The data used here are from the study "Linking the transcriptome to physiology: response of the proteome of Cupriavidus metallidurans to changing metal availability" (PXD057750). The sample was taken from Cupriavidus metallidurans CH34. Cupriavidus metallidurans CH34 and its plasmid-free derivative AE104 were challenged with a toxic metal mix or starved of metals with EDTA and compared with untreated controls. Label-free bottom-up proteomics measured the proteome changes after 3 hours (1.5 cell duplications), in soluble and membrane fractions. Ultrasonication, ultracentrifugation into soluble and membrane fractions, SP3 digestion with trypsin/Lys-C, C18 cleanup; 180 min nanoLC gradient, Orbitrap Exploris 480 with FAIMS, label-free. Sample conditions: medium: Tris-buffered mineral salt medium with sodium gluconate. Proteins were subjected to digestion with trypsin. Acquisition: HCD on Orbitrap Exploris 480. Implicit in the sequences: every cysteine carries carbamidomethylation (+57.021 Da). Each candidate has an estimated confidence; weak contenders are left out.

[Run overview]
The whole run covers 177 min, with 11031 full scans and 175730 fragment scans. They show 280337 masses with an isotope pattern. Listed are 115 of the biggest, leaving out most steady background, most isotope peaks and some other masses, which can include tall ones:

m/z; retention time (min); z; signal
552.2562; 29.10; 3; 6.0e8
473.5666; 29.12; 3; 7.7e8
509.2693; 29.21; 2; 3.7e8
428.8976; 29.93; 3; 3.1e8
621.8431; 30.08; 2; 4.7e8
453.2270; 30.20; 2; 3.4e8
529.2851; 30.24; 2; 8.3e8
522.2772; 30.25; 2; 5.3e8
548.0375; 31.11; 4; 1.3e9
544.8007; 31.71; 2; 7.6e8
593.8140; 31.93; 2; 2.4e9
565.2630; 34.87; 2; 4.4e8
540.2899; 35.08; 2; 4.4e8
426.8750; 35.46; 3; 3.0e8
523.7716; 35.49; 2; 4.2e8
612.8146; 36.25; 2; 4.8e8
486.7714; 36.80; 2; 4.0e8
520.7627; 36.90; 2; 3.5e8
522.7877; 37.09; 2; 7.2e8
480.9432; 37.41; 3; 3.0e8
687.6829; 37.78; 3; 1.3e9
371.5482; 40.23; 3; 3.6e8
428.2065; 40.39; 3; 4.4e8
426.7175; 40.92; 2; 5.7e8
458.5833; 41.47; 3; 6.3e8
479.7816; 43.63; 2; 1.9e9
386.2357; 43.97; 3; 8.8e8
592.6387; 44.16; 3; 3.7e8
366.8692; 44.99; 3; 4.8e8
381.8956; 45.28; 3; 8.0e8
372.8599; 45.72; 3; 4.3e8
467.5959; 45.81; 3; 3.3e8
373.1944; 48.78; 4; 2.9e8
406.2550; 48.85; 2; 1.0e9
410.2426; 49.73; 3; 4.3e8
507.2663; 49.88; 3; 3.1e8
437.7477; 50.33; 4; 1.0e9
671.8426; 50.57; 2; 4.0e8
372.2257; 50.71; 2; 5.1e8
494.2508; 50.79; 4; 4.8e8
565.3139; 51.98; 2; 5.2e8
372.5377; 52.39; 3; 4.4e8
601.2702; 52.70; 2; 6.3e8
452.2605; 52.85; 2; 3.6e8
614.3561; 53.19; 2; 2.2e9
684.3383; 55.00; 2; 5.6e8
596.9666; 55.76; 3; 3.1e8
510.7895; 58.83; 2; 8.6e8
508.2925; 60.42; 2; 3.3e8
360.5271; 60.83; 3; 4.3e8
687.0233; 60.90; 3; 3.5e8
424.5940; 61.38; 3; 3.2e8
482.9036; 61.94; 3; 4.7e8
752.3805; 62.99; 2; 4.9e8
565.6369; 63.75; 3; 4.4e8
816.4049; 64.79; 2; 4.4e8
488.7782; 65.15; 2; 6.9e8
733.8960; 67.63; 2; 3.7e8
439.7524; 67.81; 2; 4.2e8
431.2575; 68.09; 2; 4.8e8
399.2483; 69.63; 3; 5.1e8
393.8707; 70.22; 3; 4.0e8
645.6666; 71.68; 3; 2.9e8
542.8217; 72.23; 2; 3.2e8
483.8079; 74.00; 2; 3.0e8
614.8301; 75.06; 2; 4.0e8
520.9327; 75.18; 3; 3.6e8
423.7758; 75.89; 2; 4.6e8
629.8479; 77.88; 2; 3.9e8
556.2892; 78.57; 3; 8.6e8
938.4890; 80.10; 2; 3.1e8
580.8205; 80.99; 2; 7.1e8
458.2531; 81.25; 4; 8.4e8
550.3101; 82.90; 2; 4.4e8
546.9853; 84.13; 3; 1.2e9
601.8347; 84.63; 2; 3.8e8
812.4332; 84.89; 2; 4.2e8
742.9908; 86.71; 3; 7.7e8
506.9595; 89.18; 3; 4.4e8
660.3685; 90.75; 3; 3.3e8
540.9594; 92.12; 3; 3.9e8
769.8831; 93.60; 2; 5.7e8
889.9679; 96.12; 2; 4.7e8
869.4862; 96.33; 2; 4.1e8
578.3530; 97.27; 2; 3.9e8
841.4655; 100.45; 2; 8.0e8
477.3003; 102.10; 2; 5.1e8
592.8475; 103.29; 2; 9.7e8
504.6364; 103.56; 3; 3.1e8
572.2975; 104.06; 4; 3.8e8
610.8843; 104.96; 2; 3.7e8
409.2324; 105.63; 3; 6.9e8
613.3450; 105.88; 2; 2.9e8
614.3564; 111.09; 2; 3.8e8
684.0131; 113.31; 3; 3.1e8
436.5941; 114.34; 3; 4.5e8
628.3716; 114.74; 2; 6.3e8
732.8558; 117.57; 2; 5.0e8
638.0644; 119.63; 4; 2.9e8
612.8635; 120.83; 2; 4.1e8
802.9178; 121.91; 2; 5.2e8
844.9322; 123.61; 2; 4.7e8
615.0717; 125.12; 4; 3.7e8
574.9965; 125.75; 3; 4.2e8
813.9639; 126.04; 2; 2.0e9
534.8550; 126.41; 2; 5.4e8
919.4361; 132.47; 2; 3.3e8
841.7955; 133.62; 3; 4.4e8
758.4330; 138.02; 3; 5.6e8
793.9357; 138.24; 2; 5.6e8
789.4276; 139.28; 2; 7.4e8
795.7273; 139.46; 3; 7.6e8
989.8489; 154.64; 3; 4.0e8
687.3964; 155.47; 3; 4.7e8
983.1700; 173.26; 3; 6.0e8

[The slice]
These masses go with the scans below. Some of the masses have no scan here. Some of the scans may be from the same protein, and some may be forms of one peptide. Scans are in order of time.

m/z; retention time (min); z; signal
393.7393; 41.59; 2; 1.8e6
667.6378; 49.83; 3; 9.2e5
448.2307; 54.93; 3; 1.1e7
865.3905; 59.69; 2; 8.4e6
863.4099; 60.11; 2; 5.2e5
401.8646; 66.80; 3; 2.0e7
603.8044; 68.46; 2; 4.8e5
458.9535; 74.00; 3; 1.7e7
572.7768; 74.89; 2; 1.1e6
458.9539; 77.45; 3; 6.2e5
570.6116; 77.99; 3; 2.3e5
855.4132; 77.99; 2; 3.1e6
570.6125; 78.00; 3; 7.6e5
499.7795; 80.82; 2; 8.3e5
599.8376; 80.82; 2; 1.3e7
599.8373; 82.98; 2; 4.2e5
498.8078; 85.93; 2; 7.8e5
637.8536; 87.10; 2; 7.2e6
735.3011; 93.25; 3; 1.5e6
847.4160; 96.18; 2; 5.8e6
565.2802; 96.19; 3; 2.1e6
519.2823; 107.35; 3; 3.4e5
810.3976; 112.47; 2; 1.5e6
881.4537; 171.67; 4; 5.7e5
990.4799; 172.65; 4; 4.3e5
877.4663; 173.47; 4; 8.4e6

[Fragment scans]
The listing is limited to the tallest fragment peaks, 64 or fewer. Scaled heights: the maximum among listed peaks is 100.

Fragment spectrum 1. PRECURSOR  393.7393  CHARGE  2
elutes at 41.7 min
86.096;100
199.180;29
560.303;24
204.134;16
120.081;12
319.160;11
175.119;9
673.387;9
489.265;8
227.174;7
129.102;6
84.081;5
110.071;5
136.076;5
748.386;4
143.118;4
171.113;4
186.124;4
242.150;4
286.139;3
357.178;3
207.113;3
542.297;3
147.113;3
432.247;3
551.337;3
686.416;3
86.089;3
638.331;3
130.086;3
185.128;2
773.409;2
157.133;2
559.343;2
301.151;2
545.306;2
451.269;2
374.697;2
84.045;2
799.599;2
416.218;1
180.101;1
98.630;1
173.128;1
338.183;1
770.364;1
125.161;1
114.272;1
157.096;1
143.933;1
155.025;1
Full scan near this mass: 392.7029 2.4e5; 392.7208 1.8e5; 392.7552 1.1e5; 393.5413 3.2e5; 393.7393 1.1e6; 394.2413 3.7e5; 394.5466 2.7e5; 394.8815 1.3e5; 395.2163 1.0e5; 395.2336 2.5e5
Fragment annotation:
| m/z | ion |
|---|---|
| 84.081 | imm. K-NH3 |
| 86.096 | imm. L/I |
| 129.102 | y1-H2O |
| 130.086 | y1-NH3 |
| 143.118 | int. GL-CO |
| 147.113 | y1 |
| 157.133 | int. LA-CO |
| 171.113 | int. GL |
| 185.128 | int. LA |
| 186.124 | y2-H2O |
| 199.180 | a2 |
| 204.134 | y2 |
| 227.174 | b2 |
| 242.150 | int. LAG |
| 286.139 | int. GLD |
| 301.151 | y3-H2O |
| 319.160 | y3 |
| 357.178 | int. AGLD |
| 432.247 | y4 |
| 489.265 | y5 |
| 542.297 | y6-H2O |
| 560.303 | y6 |
| 673.387 | y7 |
What it could be: {"ILAGLDGK": "99%"}
Protein: NADH-quinone oxidoreductase subunit F (nuoF, Q1LPV8)

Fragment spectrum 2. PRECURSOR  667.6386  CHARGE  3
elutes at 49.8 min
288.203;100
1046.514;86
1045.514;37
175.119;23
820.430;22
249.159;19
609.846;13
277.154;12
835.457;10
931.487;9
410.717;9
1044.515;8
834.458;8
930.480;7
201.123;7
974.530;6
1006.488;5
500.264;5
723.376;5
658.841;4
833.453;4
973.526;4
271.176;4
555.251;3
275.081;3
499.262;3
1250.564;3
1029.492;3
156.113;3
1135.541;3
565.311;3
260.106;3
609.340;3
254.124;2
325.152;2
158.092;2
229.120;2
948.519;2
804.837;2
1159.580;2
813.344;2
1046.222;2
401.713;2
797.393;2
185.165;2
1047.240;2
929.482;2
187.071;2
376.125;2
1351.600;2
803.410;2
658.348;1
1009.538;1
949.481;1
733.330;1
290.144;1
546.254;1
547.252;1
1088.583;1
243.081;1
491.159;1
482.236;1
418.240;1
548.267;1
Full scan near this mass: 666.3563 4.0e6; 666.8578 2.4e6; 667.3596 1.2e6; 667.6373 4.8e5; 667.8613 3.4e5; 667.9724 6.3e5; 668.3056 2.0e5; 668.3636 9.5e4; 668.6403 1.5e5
Fragment annotation:
| m/z | ion |
|---|---|
| 158.092 | y1-NH3 |
| 175.119 | y1 |
| 249.159 | a2 |
| 277.154 | b2 |
| 290.144 | y2 |
| 376.125 | int. CNT |
| 401.713 | y7-H2O^2 |
| 410.717 | y7^2 |
| 418.240 | y3 |
| 565.311 | y4 |
| 723.376 | y6 |
| 733.330 | y13^2 |
| 803.410 | y7-NH3 |
| 804.837 | y14-NH3^2 |
| 813.344 | y14^2 |
| 820.430 | y7 |
| 949.481 | y8 |
| 1006.488 | y9 |
| 1135.541 | y10 |
| 1250.564 | y11 |
| 1351.600 | y12 |
What it could be: {"YLVCNTDEGEPGTFKDR": "99%"}
Protein: NADH-quinone oxidoreductase subunit F (nuoF, Q1LPV8)

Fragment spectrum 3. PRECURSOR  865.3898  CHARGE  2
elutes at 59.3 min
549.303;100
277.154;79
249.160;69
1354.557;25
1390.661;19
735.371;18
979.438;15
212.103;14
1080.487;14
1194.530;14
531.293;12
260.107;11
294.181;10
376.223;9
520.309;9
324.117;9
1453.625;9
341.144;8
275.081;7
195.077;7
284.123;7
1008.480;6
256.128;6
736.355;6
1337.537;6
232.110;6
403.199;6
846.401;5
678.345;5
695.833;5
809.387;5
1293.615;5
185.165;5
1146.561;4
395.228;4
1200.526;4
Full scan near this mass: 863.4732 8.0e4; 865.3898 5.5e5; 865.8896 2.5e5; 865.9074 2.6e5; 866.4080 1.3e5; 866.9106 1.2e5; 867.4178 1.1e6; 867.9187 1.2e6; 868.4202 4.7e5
Compared with scan 2, this peptide measures about 271.13 Da lighter. Recurring here: that scan's b2. Moved by the same mass: that scan's y4 to 294.181 (y2 here), y7 to 549.303 (y5 here), y8 to 678.345 (y6 here), y9 to 735.371 (y7 here), y11 to 979.438 (y9 here).
Fragment annotation:
| m/z | ion |
|---|---|
| 232.110 | int. VC-CO |
| 249.160 | a2 |
| 256.128 | int. PGT |
| 260.107 | int. VC |
| 275.081 | int. CN |
| 277.154 | b2 |
| 284.123 | int. GEP |
| 294.181 | y2 |
| 376.223 | b3 |
| 395.228 | y3 |
| 403.199 | int. PGTF |
| 531.293 | y5-H2O |
| 549.303 | y5 |
| 678.345 | y6 |
| 735.371 | y7 |
| 846.401 | y8-H2O |
| 979.438 | y9 |
| 1080.487 | y10 |
| 1194.530 | y11 |
| 1337.537 | y12-NH3 |
| 1354.557 | y12 |
| 1453.625 | y13 |
What it could be: {"YLVCNTDEGEPGTFK": "99%"}
Protein: NADH-quinone oxidoreductase subunit F (nuoF, Q1LPV8)
Apparently also in the isolation window: NPEPGEVAQCEPYLK, charge 2, m/z 865.91; its peaks: b2 212.103, b3 341.144, y4 520.309, y6 809.387, y8 1008.480, y11 1293.615, y12 1390.661

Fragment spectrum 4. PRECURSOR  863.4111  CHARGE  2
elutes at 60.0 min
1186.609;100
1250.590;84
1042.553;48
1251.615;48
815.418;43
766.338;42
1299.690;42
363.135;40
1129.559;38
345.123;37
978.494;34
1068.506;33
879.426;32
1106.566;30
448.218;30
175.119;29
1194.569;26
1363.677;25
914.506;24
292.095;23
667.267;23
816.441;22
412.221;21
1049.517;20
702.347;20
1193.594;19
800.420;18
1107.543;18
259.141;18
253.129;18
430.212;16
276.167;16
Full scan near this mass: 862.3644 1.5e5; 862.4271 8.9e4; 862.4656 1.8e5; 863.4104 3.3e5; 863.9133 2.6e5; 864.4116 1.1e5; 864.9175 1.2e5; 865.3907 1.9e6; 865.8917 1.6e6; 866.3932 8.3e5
Fragment annotation:
| m/z | ion |
|---|---|
| 175.119 | y1 |
| 259.141 | y2-NH3 |
| 276.167 | y2 |
| 292.095 | int. GSM(ox) |
| 345.123 | b4-H2O |
| 363.135 | b4 |
| 412.221 | b5-CH4SO |
| 667.267 | y5 |
| 702.347 | y6-CH4SO |
| 766.338 | y6 |
| 879.426 | y7 |
| 978.494 | y8 |
| 1042.553 | y10-CH4SO |
| 1049.517 | y9 |
| 1106.566 | y10 |
| 1186.609 | y12-CH4SO |
| 1193.594 | y11 |
| 1250.590 | y12 |
| 1299.690 | y13-CH4SO |
| 1363.677 | y13 |
What it could be: {"AGSM(ox)LGSGAVIVM(ox)DETR": "99%"}
Protein: NADH-quinone oxidoreductase subunit F (nuoF, Q1LPV8)

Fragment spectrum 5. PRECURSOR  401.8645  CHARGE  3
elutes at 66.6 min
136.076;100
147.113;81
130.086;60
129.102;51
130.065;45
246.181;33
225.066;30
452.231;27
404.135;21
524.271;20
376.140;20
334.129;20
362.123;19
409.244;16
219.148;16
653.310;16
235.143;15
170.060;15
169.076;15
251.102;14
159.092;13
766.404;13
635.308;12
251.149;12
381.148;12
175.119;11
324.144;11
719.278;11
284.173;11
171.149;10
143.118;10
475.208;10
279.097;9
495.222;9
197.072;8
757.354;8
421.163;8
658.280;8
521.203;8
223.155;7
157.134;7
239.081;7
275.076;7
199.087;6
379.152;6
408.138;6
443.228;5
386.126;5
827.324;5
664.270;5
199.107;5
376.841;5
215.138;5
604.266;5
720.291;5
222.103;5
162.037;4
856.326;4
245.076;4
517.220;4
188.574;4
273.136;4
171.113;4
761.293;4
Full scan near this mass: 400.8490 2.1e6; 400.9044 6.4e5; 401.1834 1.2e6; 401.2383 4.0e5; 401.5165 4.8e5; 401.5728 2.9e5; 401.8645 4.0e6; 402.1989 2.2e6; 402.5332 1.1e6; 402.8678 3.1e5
Fragment annotation:
| m/z | ion |
|---|---|
| 129.102 | y1-H2O |
| 130.086 | y1-NH3 |
| 136.076 | imm. Y |
| 147.113 | y1 |
| 159.092 | imm. W |
| 223.155 | int. HL-CO |
| 245.076 | int. ED |
| 246.181 | y2 |
| 251.102 | int. DY-CO |
| 251.149 | int. HL |
| 273.136 | a2 |
| 279.097 | int. DY |
| 324.144 | int. WH |
| 408.138 | int. EDY |
| 409.244 | y3 |
| 421.163 | b3-NH3 |
| 443.228 | y7-H2O^2 |
| 452.231 | y7^2 |
| 495.222 | int. HLED |
| 524.271 | y4 |
| 635.308 | y5-H2O |
| 653.310 | y5 |
| 766.404 | y6 |
What it could be: {"NWHLEDYVK": "99%"}
Protein: NADH-quinone oxidoreductase subunit F (nuoF, Q1LPV8)

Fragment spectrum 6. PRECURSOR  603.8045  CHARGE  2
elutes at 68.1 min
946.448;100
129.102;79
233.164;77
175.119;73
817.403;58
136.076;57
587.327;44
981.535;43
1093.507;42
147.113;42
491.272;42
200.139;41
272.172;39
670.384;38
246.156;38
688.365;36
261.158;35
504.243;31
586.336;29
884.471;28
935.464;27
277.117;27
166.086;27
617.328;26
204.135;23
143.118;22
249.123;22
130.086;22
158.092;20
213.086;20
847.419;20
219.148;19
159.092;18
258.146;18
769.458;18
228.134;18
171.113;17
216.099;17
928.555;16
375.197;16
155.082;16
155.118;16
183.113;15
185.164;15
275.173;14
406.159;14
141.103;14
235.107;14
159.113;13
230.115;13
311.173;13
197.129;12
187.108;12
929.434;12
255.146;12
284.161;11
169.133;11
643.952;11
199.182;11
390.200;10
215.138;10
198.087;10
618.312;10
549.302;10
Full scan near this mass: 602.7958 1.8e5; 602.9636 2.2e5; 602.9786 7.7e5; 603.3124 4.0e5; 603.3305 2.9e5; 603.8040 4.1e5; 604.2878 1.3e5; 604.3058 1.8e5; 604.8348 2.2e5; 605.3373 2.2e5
Fragment annotation:
| m/z | ion |
|---|---|
| 158.092 | y1-NH3 |
| 175.119 | y1 |
| 233.164 | a2 |
| 246.156 | y2 |
| 261.158 | b2 |
| 375.197 | y3 |
| 390.200 | b3 |
| 406.159 | int. FEE |
| 504.243 | y4 |
| 617.328 | y5 |
| 688.365 | y6 |
| 817.403 | y7 |
| 929.434 | y8-NH3 |
| 946.448 | y8 |
| 1093.507 | y9 |
What it could be: {"IFEEALEEAR": "99%"}
Protein: NADH-quinone oxidoreductase subunit F (nuoF, Q1LPV8)

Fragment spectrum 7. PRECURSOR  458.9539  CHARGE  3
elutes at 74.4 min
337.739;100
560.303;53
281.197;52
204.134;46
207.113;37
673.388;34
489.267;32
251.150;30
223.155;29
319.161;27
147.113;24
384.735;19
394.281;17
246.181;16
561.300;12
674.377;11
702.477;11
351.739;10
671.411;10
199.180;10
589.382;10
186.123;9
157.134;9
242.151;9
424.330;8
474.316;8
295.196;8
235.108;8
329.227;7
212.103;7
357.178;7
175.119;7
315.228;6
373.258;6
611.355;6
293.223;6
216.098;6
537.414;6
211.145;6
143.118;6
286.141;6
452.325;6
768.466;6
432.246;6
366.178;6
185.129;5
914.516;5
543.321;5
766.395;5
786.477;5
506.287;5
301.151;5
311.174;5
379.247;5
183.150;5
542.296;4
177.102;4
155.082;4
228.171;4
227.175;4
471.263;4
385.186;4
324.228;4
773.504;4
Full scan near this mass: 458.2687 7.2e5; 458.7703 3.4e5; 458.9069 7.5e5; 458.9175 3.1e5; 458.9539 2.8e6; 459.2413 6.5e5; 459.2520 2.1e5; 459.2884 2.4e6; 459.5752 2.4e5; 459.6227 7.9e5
Compared with scan 1, the neutral mass is about 588.38 Da heavier. The peaks in common include that scan's y1, y2, y3, y4, y5, y6 and y7.
Fragment annotation:
| m/z | ion |
|---|---|
| 147.113 | y1 |
| 157.134 | int. LA-CO |
| 183.150 | int. PL-CO |
| 185.129 | int. LA |
| 186.123 | y2-H2O |
| 199.180 | int. LI-CO |
| 204.134 | y2 |
| 211.145 | int. PL |
| 223.155 | a2 |
| 227.175 | int. LI |
| 242.151 | int. LAG |
| 251.150 | b2 |
| 286.141 | int. GLD |
| 295.196 | b5^2 |
| 301.151 | y3-H2O |
| 319.161 | y3 |
| 324.228 | int. PLI |
| 351.739 | b6^2 |
| 357.178 | int. AGLD |
| 379.247 | b3 |
| 384.735 | y8-H2O^2 |
| 432.246 | y4 |
| 452.325 | int. IKPL |
| 471.263 | y5-H2O |
| 489.267 | y5 |
| 542.296 | y6-H2O |
| 560.303 | y6 |
| 589.382 | b5 |
| 673.388 | y7 |
| 702.477 | b6 |
| 768.466 | y8-H2O |
| 786.477 | y8 |
What it could be: {"HIKPLILAGLDGK": "99%"}
Protein: NADH-quinone oxidoreductase subunit F (nuoF, Q1LPV8)

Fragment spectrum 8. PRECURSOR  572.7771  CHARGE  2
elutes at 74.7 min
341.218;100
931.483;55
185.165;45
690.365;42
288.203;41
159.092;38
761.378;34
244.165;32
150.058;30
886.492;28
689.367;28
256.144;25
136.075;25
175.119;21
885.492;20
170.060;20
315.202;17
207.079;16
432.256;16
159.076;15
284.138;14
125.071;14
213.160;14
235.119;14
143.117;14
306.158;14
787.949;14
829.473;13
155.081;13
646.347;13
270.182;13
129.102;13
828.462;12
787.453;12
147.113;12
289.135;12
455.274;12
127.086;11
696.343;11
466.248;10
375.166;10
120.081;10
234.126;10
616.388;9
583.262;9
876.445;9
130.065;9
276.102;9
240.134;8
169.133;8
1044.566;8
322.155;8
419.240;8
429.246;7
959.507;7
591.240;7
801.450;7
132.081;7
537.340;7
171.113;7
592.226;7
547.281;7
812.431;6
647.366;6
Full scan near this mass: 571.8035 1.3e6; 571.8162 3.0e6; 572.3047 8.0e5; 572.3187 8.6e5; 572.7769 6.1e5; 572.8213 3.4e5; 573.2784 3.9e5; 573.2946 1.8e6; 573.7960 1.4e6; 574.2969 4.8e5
Fragment annotation:
| m/z | ion |
|---|---|
| 136.075 | imm. Y |
| 150.058 | y1 |
| 207.079 | y2 |
| 375.166 | b3 |
| 583.262 | b5 |
| 696.343 | b6 |
What it could be: {"YNPHALIEGM": "70%"}
Protein: NADH-quinone oxidoreductase subunit F (nuoF, Q1LPV8), if the peptide is right

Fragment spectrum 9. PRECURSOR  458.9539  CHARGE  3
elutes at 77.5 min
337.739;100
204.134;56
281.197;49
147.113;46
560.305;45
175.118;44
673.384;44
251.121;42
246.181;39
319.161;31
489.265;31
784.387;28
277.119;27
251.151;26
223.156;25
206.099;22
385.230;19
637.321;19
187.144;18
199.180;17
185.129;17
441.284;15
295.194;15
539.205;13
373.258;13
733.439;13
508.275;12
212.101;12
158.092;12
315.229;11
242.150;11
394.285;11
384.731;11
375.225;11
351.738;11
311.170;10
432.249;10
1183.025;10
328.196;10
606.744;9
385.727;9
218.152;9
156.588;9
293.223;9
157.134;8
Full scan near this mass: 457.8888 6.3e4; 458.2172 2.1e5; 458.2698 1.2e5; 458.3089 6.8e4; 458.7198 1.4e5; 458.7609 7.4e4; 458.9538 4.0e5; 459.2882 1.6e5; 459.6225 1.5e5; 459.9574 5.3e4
The same precursor as scan 7, but 3 min later. Recurring here: that scan's b6^2, y1, y2, y3, y4, y5, y6 and y7.
Fragment annotation:
| m/z | ion |
|---|---|
| 147.113 | y1 |
| 204.134 | y2 |
| 223.156 | a2 |
| 242.150 | int. LAG |
| 251.151 | b2 |
| 295.194 | b5^2 |
| 319.161 | y3 |
| 328.196 | y7-H2O^2 |
| 351.738 | b6^2 |
| 384.731 | y8-H2O^2 |
| 385.230 | y8-NH3^2 |
| 432.249 | y4 |
| 441.284 | y9-H2O^2 |
| 489.265 | y5 |
| 560.305 | y6 |
| 673.384 | y7 |
What it could be: {"HIKPLILAGLDGK": "99%"}
Protein: NADH-quinone oxidoreductase subunit F (nuoF, Q1LPV8)

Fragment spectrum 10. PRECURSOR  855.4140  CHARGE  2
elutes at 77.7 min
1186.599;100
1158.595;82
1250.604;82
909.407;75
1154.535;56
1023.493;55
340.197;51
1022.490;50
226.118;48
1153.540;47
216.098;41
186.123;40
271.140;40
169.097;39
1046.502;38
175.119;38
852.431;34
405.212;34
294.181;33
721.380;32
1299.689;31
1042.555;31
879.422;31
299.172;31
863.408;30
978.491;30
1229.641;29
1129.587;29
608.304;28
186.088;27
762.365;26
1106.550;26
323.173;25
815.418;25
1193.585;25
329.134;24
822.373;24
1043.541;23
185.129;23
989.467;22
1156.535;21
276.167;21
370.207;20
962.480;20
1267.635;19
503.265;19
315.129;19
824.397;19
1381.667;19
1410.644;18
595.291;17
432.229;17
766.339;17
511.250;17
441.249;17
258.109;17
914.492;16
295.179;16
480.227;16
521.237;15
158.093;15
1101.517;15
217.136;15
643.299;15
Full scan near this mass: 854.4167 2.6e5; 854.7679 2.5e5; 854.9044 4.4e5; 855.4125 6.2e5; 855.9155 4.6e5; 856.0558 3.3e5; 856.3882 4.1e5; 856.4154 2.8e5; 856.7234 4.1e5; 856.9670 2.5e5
Relative to scan 4, the neutral mass is about 15.99 Da lighter. Shared peaks include scan 4's y1, y2, y6, y7, y8, y10, y11 and y12.
Fragment annotation:
| m/z | ion |
|---|---|
| 158.093 | y1-NH3 |
| 175.119 | y1 |
| 216.098 | b3 |
| 276.167 | y2 |
| 405.212 | y3 |
| 766.339 | y6 |
| 879.422 | y7 |
| 914.492 | y8-CH4SO |
| 978.491 | y8 |
| 1042.555 | y10-CH4SO |
| 1106.550 | y10 |
| 1129.587 | y11-CH4SO |
| 1186.599 | y12-CH4SO |
| 1193.585 | y11 |
| 1250.604 | y12 |
| 1299.689 | y13-CH4SO |
What it could be: {"AGSMLGSGAVIVM(ox)DETR": "99%"}
Protein: NADH-quinone oxidoreductase subunit F (nuoF, Q1LPV8)

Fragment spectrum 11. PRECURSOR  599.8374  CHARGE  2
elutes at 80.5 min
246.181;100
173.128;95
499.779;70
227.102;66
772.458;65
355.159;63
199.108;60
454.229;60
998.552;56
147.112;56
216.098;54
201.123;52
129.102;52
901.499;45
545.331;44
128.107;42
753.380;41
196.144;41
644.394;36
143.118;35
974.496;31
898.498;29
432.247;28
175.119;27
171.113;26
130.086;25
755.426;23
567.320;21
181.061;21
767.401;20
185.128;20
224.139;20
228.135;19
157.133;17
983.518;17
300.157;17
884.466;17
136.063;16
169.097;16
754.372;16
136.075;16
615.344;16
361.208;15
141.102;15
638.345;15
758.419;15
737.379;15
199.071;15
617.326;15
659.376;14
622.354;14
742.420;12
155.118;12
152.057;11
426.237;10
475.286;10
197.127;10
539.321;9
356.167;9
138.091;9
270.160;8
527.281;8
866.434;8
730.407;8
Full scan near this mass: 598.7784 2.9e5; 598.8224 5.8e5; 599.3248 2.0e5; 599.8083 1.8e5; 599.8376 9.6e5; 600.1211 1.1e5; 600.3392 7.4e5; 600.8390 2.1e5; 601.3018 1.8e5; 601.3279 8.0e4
Fragment annotation:
| m/z | ion |
|---|---|
| 129.102 | y1-H2O |
| 130.086 | y1-NH3 |
| 147.112 | y1 |
| 173.128 | a2 |
| 201.123 | b2 |
| 246.181 | y2 |
| 300.157 | int. IAD |
| 355.159 | int. PEQ |
| 361.208 | y3 |
| 432.247 | y4 |
| 454.229 | int. PEQV |
| 499.779 | y9^2 |
| 545.331 | y5 |
| 644.394 | y6 |
| 755.426 | y7-NH3 |
| 772.458 | y7 |
| 884.466 | y8-NH3 |
| 901.499 | y8 |
| 998.552 | y9 |
What it could be: {"VTPEQVIADVK": "99%"}
Protein: NADH-quinone oxidoreductase subunit F (nuoF, Q1LPV8)

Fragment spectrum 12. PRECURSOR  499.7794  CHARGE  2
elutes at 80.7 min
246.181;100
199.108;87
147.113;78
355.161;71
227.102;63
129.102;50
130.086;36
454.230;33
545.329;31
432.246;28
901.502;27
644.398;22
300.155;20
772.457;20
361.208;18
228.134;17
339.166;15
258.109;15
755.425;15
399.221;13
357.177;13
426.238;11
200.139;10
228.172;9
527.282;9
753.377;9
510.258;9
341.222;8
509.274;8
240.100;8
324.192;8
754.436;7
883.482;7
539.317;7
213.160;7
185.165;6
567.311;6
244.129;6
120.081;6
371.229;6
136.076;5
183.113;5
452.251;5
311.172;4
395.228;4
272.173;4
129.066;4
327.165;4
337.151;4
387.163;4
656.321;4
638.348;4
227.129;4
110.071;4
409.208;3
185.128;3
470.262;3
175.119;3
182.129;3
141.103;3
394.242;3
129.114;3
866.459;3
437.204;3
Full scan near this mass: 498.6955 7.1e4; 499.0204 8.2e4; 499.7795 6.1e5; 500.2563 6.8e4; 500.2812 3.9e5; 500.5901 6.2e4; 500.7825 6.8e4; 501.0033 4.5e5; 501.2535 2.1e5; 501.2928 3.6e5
Against scan 11, the neutral mass is about 200.12 Da lighter. The two peak together, so the shorter may have broken off the longer in the ion source. Shared peaks include scan 11's y1, y2, y3, y4, y5, y6, y7 and y8.
Fragment annotation:
| m/z | ion |
|---|---|
| 129.102 | y1-H2O |
| 130.086 | y1-NH3 |
| 147.113 | y1 |
| 185.128 | int. IA |
| 185.165 | int. VI-CO |
| 199.108 | a2 |
| 200.139 | int. QV-CO |
| 213.160 | int. VI |
| 227.102 | b2 |
| 228.134 | int. QV |
| 228.172 | y2-H2O |
| 240.100 | int. EQ-H2O |
| 246.181 | y2 |
| 258.109 | int. EQ |
| 300.155 | int. IAD |
| 327.165 | a3 |
| 337.151 | b3-H2O |
| 339.166 | int. EQV-H2O |
| 355.161 | b3 |
| 357.177 | int. EQV |
| 361.208 | y3 |
| 399.221 | int. VIAD |
| 432.246 | y4 |
| 437.204 | b4-NH3 |
| 454.230 | b4 |
| 470.262 | int. EQVI |
| 539.317 | a5 |
| 545.329 | y5 |
| 567.311 | b5 |
| 638.348 | b6 |
| 644.398 | y6 |
| 753.377 | b7 |
| 755.425 | y7-NH3 |
| 772.457 | y7 |
| 883.482 | y8-H2O |
| 901.502 | y8 |
What it could be: {"PEQVIADVK": "99%"}
Protein: NADH-quinone oxidoreductase subunit F (nuoF, Q1LPV8)

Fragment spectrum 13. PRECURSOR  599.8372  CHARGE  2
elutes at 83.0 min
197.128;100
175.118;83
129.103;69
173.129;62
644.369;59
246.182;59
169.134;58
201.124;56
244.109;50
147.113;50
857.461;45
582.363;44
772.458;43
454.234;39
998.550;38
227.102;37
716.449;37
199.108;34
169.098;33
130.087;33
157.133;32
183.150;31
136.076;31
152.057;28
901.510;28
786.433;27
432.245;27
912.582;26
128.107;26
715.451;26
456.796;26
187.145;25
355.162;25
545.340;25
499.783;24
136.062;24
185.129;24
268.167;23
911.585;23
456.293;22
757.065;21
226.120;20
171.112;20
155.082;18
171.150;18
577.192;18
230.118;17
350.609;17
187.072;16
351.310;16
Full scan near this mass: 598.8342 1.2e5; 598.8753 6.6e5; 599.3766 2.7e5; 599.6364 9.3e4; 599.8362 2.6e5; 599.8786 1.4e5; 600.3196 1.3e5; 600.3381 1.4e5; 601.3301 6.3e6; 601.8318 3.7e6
Same precursor as scan 11, but 3 min later. Recurring here: that scan's y1, y2, y4, y5, y7, y8, y9 and y9^2.
Fragment annotation:
| m/z | ion |
|---|---|
| 129.103 | y1-H2O |
| 130.087 | y1-NH3 |
| 147.113 | y1 |
| 173.129 | a2 |
| 201.124 | b2 |
| 246.182 | y2 |
| 355.162 | int. PEQ |
| 432.245 | y4 |
| 454.234 | int. PEQV |
| 499.783 | y9^2 |
| 545.340 | y5 |
| 772.458 | y7 |
| 901.510 | y8 |
| 998.550 | y9 |
What it could be: {"VTPEQVIADVK": "99%"}
Protein: NADH-quinone oxidoreductase subunit F (nuoF, Q1LPV8)

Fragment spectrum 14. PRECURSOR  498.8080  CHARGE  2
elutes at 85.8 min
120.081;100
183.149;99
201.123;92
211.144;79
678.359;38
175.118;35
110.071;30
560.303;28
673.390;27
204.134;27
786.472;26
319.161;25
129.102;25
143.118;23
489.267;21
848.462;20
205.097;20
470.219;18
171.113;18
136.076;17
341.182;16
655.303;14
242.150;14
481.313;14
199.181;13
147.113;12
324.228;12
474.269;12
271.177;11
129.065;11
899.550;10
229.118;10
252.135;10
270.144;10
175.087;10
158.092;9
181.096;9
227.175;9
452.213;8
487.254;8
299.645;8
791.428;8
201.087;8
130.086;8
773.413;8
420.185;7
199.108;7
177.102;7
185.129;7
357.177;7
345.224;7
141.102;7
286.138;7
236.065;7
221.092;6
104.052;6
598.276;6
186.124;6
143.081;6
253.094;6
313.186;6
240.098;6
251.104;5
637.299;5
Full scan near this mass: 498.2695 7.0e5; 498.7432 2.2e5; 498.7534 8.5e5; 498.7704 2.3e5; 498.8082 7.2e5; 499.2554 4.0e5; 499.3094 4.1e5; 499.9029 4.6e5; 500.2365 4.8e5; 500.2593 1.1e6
Compared with scan 1, the neutral mass is about 210.14 Da heavier. Shared peaks include that scan's y1, y2, y3, y5, y6 and y7.
Fragment annotation:
| m/z | ion |
|---|---|
| 129.102 | y1-H2O |
| 130.086 | y1-NH3 |
| 147.113 | y1 |
| 183.149 | a2 |
| 186.124 | y2-H2O |
| 204.134 | y2 |
| 211.144 | b2 |
| 242.150 | int. LAG |
| 286.138 | int. GLD |
| 319.161 | y3 |
| 324.228 | b3 |
| 357.177 | int. AGLD |
| 489.267 | y5 |
| 560.303 | y6 |
| 673.390 | y7 |
| 786.472 | y8 |
| 899.550 | y9 |
What it could be: {"PLILAGLDGK": "99%"}
Protein: NADH-quinone oxidoreductase subunit F (nuoF, Q1LPV8)

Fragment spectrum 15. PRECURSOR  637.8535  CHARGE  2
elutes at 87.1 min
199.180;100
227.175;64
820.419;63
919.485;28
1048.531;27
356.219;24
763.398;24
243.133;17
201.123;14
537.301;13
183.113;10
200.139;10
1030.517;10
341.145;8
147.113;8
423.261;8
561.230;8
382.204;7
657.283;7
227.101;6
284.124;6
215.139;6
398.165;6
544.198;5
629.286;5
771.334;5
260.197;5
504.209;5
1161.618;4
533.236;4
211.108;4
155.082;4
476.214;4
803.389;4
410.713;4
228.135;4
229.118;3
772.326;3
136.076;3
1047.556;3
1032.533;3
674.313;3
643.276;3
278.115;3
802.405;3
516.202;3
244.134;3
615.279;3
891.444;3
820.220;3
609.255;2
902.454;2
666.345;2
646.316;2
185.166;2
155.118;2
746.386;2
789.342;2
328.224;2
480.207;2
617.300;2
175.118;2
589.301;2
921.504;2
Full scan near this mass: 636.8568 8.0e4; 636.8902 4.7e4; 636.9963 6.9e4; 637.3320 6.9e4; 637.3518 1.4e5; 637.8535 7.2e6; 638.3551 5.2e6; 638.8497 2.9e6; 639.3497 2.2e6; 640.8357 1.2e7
Fragment annotation:
| m/z | ion |
|---|---|
| 136.076 | imm. Y |
| 147.113 | y1 |
| 155.082 | int. GP |
| 199.180 | a2 |
| 201.123 | int. EV-CO |
| 211.108 | int. EV-H2O |
| 215.139 | int. LE-CO |
| 227.101 | int. PE |
| 227.175 | b2 |
| 229.118 | int. EV |
| 243.133 | int. LE |
| 260.197 | y2 |
| 278.115 | int. NY |
| 284.124 | int. GPE |
| 328.224 | a3 |
| 341.145 | int. PEN |
| 356.219 | b3 |
| 382.204 | y6^2 |
| 398.165 | int. GPEN |
| 410.713 | y7^2 |
| 423.261 | y3 |
| 504.209 | int. PENY |
| 537.301 | y4 |
| 666.345 | y5 |
| 763.398 | y6 |
| 802.405 | y7-H2O |
| 803.389 | y7-NH3 |
| 820.419 | y7 |
| 902.454 | y8-NH3 |
| 919.485 | y8 |
| 1030.517 | y9-H2O |
| 1048.531 | y9 |
| 1161.618 | y10 |
What it could be: {"LLEVGPENYLK": "99%"}
Protein: NADH-quinone oxidoreductase subunit F (nuoF, Q1LPV8)

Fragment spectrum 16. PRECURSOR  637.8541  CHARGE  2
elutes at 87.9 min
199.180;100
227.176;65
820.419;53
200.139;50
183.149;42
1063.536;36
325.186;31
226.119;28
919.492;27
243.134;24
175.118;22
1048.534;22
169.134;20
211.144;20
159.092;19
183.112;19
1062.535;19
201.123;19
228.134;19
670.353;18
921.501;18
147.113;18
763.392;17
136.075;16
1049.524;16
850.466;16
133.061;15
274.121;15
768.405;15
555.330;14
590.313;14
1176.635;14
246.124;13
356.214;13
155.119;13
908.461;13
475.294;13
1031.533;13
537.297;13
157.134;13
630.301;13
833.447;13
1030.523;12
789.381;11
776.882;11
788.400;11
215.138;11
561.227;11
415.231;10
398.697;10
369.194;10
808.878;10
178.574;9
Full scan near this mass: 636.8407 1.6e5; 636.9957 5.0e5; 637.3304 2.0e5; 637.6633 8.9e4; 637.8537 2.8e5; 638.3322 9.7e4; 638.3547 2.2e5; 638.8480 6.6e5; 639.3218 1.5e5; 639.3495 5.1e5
Same precursor as scan 15. The peaks in common include that scan's b2, b3, y1, y4, y6, y7, y8 and y9.
Fragment annotation:
| m/z | ion |
|---|---|
| 136.075 | imm. Y |
| 147.113 | y1 |
| 199.180 | a2 |
| 227.176 | b2 |
| 356.214 | b3 |
| 537.297 | y4 |
| 763.392 | y6 |
| 820.419 | y7 |
| 919.492 | y8 |
| 1030.523 | y9-H2O |
| 1031.533 | y9-H2O M+1 |
| 1048.534 | y9 |
What it could be: {"LLEVGPENYLK": "99%"}
Protein: NADH-quinone oxidoreductase subunit F (nuoF, Q1LPV8)

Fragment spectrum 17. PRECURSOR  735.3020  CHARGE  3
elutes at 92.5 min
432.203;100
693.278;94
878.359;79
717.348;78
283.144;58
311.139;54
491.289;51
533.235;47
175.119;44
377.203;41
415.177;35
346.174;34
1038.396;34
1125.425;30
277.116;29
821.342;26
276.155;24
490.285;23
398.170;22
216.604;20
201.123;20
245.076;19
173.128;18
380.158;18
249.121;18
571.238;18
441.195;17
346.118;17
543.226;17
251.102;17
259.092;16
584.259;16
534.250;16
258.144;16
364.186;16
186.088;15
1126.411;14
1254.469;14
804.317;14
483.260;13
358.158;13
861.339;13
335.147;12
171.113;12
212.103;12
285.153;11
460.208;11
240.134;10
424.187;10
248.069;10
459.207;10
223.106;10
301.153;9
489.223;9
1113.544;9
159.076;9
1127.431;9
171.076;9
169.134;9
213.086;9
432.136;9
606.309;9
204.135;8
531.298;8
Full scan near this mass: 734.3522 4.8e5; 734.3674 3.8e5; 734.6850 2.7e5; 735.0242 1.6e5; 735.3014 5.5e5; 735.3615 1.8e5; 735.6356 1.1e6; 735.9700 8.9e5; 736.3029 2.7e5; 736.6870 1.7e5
Fragment annotation:
| m/z | ion |
|---|---|
| 173.128 | a2 |
| 175.119 | y1 |
| 186.088 | int. GQ |
| 201.123 | b2 |
| 216.604 | y3^2 |
| 223.106 | int. SY-CO |
| 248.069 | int. SC |
| 249.121 | int. FE-CO |
| 251.102 | int. SY |
| 259.092 | int. EE |
| 277.116 | int. FE |
| 283.144 | int. YF-CO |
| 311.139 | int. YF |
| 335.147 | y2 |
| 346.118 | int. CGQ |
| 346.174 | b3-H2O |
| 364.186 | b3 |
| 380.158 | int. SYF-H2O |
| 398.170 | int. SYF |
| 415.177 | y3-NH3 |
| 432.203 | y3 |
| 693.278 | y5 |
| 804.317 | y6-NH3 |
| 821.342 | y6 |
| 861.339 | y7-NH3 |
| 878.359 | y7 |
| 1038.396 | y8 |
| 1125.425 | y9 |
| 1254.469 | y10 |
What it could be: {"LSYFYFEESCGQCTPCR": "99%"}
Protein: NADH-quinone oxidoreductase subunit F (nuoF, Q1LPV8)

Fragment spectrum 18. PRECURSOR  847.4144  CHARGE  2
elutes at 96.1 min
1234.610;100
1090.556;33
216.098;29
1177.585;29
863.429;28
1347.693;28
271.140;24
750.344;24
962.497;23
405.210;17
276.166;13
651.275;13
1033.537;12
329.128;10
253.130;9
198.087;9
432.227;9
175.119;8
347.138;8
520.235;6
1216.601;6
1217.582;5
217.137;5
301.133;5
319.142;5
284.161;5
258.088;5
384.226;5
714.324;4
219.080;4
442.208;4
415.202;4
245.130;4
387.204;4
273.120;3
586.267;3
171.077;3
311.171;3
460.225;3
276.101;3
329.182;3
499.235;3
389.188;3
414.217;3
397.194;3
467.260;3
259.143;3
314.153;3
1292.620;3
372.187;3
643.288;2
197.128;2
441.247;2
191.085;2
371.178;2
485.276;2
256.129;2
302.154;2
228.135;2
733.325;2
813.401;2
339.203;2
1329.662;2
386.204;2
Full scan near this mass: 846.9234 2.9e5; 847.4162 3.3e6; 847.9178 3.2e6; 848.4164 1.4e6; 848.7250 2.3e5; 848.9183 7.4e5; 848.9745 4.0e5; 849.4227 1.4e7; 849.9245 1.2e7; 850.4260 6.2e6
Against scan 10, this peptide measures about 16.00 Da lighter. Recurring here: scan 10's b3, y1, y2 and y3. Moved by the same mass: scan 10's y6 to 750.344, y7 to 863.429, y8 to 962.497, y10 to 1090.556, y11 to 1177.585.
Fragment annotation:
| m/z | ion |
|---|---|
| 175.119 | y1 |
| 191.085 | int. SM-CO |
| 198.087 | b3-H2O |
| 216.098 | b3 |
| 217.137 | int. ML-CO |
| 219.080 | int. SM |
| 228.135 | int. GAV |
| 245.130 | int. ML |
| 259.143 | y2-NH3 |
| 273.120 | int. GSGA |
| 276.101 | int. GSM |
| 276.166 | y2 |
| 302.154 | int. MLG |
| 319.142 | a4 |
| 329.128 | b4-H2O |
| 347.138 | b4 |
| 389.188 | int. GSML |
| 405.210 | y3 |
| 432.227 | a5 |
| 442.208 | b5-H2O |
| 460.225 | b5 |
| 499.235 | b6-H2O |
| 520.235 | y4 |
| 586.267 | b7-H2O |
| 643.288 | b8-H2O |
| 651.275 | y5 |
| 714.324 | b9-H2O |
| 733.325 | y6-NH3 |
| 750.344 | y6 |
| 863.429 | y7 |
| 962.497 | y8 |
| 1033.537 | y9 |
| 1090.556 | y10 |
| 1177.585 | y11 |
| 1216.601 | y12-H2O |
| 1217.582 | y12-NH3 |
| 1234.610 | y12 |
| 1347.693 | y13 |
What it could be: {"AGSMLGSGAVIVMDETR": "99%"}
Protein: NADH-quinone oxidoreductase subunit F (nuoF, Q1LPV8)

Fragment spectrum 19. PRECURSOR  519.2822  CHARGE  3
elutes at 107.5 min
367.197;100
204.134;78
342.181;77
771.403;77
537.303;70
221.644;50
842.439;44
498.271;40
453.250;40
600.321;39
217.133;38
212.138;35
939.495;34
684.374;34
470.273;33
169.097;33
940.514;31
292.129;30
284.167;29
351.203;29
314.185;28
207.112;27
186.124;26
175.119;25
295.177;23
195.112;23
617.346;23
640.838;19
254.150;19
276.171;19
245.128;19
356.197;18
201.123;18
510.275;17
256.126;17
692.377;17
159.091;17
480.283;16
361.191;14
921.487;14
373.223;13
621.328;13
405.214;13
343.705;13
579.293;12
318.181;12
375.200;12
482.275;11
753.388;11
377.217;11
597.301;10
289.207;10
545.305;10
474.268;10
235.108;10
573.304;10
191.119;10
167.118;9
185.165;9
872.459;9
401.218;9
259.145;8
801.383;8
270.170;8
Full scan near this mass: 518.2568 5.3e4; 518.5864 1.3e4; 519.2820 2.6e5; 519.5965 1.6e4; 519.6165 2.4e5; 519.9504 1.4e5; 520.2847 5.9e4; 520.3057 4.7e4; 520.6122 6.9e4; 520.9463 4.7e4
Fragment annotation:
| m/z | ion |
|---|---|
| 167.118 | int. PP-CO |
| 169.097 | int. PA |
| 186.124 | y2-H2O |
| 195.112 | int. PP |
| 204.134 | y2 |
| 207.112 | int. SF-CO |
| 217.133 | int. PF-CO |
| 235.108 | int. SF |
| 245.128 | int. PF |
| 259.145 | b2-NH3 |
| 276.171 | b2 |
| 292.129 | int. SFG |
| 318.181 | int. FGL |
| 342.181 | int. PPF |
| 356.197 | b3-NH3 |
| 367.197 | y3 |
| 373.223 | b3 |
| 405.214 | int. SFGL |
| 453.250 | b4-NH3 |
| 470.273 | b4 |
| 480.283 | y4 |
| 510.275 | b9^2 |
| 537.303 | y5 |
| 573.304 | int. PASFGL |
| 597.301 | int. PPFPAS |
| 600.321 | b5-NH3 |
| 617.346 | b5 |
| 640.838 | y12^2 |
| 684.374 | y6 |
| 753.388 | y7-H2O |
| 771.403 | y7 |
| 842.439 | y8 |
| 872.459 | b8 |
| 921.487 | y9-H2O |
| 939.495 | y9 |
What it could be: {"FKPPFPASFGLYGK": "99%"}
Protein: NADH-quinone oxidoreductase subunit F (nuoF, Q1LPV8)

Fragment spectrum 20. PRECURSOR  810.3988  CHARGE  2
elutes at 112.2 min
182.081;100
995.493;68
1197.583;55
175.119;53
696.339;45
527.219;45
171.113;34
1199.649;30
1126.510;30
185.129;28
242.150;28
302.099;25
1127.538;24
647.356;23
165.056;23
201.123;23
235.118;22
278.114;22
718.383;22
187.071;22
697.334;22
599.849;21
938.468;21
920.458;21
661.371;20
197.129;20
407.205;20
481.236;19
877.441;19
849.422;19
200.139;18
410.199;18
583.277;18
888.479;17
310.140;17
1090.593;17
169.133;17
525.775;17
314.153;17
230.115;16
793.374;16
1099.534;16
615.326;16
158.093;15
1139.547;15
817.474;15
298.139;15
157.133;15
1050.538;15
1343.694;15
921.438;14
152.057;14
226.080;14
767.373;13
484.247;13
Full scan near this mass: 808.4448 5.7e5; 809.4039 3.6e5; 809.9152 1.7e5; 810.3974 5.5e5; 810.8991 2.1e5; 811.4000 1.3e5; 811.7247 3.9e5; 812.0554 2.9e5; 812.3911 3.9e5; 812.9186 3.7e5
Fragment annotation:
| m/z | ion |
|---|---|
| 182.081 | y1 |
| 242.150 | int. AIG |
| 278.114 | b2 |
| 310.140 | y3 |
| 696.339 | b6 |
| 920.458 | b8-H2O |
| 921.438 | b8-NH3 |
| 938.468 | b8 |
| 995.493 | b9 |
| 1197.583 | b11 |
What it could be: {"YNPHALIEGMAIGAY": "99%"}
Protein: NADH-quinone oxidoreductase subunit F (nuoF, Q1LPV8)

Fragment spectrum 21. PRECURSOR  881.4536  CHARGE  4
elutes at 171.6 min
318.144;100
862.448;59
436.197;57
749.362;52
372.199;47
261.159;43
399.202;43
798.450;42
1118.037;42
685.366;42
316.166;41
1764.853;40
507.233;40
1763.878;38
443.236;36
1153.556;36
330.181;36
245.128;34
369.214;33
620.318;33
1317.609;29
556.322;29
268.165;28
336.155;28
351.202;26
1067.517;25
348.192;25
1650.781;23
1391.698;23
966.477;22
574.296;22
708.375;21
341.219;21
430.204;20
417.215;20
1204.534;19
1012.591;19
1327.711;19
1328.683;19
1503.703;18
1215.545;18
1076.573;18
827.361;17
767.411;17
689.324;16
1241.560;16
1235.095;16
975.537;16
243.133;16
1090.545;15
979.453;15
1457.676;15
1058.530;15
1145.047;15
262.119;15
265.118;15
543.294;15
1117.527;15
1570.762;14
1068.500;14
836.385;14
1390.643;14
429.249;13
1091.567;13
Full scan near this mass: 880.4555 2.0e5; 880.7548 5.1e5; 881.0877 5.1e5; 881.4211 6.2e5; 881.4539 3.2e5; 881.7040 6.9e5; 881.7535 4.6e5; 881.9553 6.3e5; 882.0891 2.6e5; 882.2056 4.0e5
Fragment annotation:
| m/z | ion |
|---|---|
| 261.159 | b2 |
| 268.165 | int. PLG |
| 316.166 | int. PFA |
| 330.181 | b3-H2O |
| 348.192 | b3 |
| 369.214 | int. PLGT |
| 372.199 | y4-CH4SO |
| 417.215 | int. TPFA |
| 429.249 | b4-H2O |
| 436.197 | y4 |
| 443.236 | y5-CH4SO |
| 507.233 | y5 |
| 556.322 | y6-CH4SO |
| 620.318 | y6 |
| 685.366 | y7-CH4SO |
| 749.362 | y7 |
| 798.450 | y8-CH4SO |
| 862.448 | y8 |
| 975.537 | y9 |
| 1076.573 | y10 |
| 1090.545 | b10 |
| 1503.703 | b14-H2O |
| 1650.781 | b15 |
| 1763.878 | b16 |
What it could be: {"IFSVSGDVERPGNYEIPLGTPFATLLELAGGM(ox)R": "90%"}
Protein: NADH-quinone oxidoreductase subunit F (nuoF, Q1LPV8)

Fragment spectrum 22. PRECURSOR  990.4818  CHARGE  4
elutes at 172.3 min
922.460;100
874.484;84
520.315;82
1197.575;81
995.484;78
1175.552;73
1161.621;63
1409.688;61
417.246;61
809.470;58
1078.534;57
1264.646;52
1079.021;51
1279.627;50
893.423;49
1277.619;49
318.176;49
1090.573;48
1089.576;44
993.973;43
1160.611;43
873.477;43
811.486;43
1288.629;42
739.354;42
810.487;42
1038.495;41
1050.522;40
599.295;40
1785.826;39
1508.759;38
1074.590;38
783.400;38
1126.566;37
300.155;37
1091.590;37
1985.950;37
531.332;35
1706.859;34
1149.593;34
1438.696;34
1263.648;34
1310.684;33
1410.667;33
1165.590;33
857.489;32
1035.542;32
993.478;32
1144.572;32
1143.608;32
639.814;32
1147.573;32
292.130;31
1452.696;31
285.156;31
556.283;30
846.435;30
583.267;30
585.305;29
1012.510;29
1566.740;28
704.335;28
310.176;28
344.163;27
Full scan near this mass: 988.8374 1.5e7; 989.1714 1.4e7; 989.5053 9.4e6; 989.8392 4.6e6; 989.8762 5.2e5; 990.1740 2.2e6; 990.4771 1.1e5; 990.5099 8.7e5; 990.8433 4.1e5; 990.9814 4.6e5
Fragment annotation:
| m/z | ion |
|---|---|
| 292.130 | b5^2 |
| 300.155 | int. IEG |
| 310.176 | y2 |
| 583.267 | b5 |
| 599.295 | b11^2 |
| 739.354 | y5 |
| 893.423 | y14^2 |
| 993.478 | y16^2 |
| 993.973 | y16^2 M+1 |
| 995.484 | b9 |
| 1038.495 | y8 |
| 1078.534 | y18^2 |
| 1079.021 | b21-NH3^2 |
| 1175.552 | y9 |
| 1197.575 | b11 |
| 1288.629 | y10 |
| 1438.696 | b14 |
| 1452.696 | b27-NH3^2 |
| 1566.740 | y28-H2O^2 |
| 1785.826 | y14 |
| 1985.950 | y16 |
What it could be: {"YNPHALIEGMAIGAYAMGITVGYNYIHGEIWNEYK": "90%"}
Protein: NADH-quinone oxidoreductase subunit F (nuoF, Q1LPV8)

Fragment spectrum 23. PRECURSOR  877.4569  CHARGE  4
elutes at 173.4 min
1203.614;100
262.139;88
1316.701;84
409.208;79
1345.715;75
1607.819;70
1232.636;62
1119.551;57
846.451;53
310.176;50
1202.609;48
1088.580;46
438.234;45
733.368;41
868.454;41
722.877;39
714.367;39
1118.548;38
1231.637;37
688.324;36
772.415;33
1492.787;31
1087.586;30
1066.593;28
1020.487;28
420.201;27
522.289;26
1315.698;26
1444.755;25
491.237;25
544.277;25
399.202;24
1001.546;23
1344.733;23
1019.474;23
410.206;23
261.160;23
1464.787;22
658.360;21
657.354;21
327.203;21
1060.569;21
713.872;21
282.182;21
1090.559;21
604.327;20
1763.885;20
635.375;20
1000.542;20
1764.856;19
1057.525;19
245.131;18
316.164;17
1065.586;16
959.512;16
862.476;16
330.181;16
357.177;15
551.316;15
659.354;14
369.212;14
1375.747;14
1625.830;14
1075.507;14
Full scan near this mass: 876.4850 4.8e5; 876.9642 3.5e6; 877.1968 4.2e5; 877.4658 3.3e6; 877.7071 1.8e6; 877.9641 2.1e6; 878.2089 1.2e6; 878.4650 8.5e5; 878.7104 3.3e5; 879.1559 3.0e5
Relative to scan 21, this peptide measures about 15.99 Da lighter. Recurring here: that scan's b2, b10 and b16. Moved by the same mass: that scan's y4 to 420.201, y5 to 491.237, y6 to 604.327, y7 to 733.368, y8 to 846.451.
Fragment annotation:
| m/z | ion |
|---|---|
| 261.160 | b2 |
| 330.181 | b3-H2O |
| 420.201 | y4 |
| 491.237 | y5 |
| 522.289 | y10-NH3^2 |
| 604.327 | y6 |
| 688.324 | b7-H2O |
| 733.368 | y7 |
| 846.451 | y8 |
| 1057.525 | b20-H2O^2 |
| 1060.569 | y10 |
| 1090.559 | b10 |
| 1375.747 | y13 |
| 1763.885 | b16 |
What it could be: {"IFSVSGDVERPGNYEIPLGTPFATLLELAGGMR": "90%"}
Protein: NADH-quinone oxidoreductase subunit F (nuoF, Q1LPV8)

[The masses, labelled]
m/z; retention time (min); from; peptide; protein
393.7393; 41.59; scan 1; ILAGLDGK; nuoF
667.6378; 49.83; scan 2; YLVCNTDEGEPGTFKDR; nuoF
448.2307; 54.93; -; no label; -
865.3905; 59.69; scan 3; YLVCNTDEGEPGTFK; nuoF
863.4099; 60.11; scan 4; AGSM(ox)LGSGAVIVM(ox)DETR; nuoF
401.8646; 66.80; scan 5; NWHLEDYVK; nuoF
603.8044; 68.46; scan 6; IFEEALEEAR; nuoF
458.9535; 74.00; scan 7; HIKPLILAGLDGK; nuoF
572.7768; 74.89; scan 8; YNPHALIEGM (uncertain); nuoF, if the peptide is right
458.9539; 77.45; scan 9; HIKPLILAGLDGK; nuoF
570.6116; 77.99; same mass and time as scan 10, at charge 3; AGSMLGSGAVIVM(ox)DETR; nuoF
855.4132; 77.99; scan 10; AGSMLGSGAVIVM(ox)DETR; nuoF
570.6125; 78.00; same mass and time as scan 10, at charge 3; AGSMLGSGAVIVM(ox)DETR; nuoF
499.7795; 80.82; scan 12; PEQVIADVK; nuoF
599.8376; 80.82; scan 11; VTPEQVIADVK; nuoF
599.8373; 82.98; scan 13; VTPEQVIADVK; nuoF
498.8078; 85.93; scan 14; PLILAGLDGK; nuoF
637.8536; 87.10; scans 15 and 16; LLEVGPENYLK; nuoF
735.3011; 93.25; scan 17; LSYFYFEESCGQCTPCR; nuoF
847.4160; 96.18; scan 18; AGSMLGSGAVIVMDETR; nuoF
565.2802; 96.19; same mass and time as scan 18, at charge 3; AGSMLGSGAVIVMDETR; nuoF
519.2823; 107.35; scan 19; FKPPFPASFGLYGK; nuoF
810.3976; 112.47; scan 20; YNPHALIEGMAIGAY; nuoF
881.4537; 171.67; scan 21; IFSVSGDVERPGNYEIPLGTPFATLLELAGGM(ox)R; nuoF
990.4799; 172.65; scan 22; YNPHALIEGMAIGAYAMGITVGYNYIHGEIWNEYK; nuoF
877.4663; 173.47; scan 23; IFSVSGDVERPGNYEIPLGTPFATLLELAGGMR; nuoF

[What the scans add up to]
- Scans 1, 2, 3, 4, 5, 6, 7, 9, 10, 11, 12, 13, 14, 15, 16, 17, 18, 19, 20, 21, 22 and 23: 16 peptides of NADH-quinone oxidoreductase subunit F (nuoF, Q1LPV8). These scans cover residues 8-29, 44-54, 84-100, 105-149, 197-210, 226-236, 247-279, 315-331 and 340-356 of its 431 residues. Scan 8 may belong here too.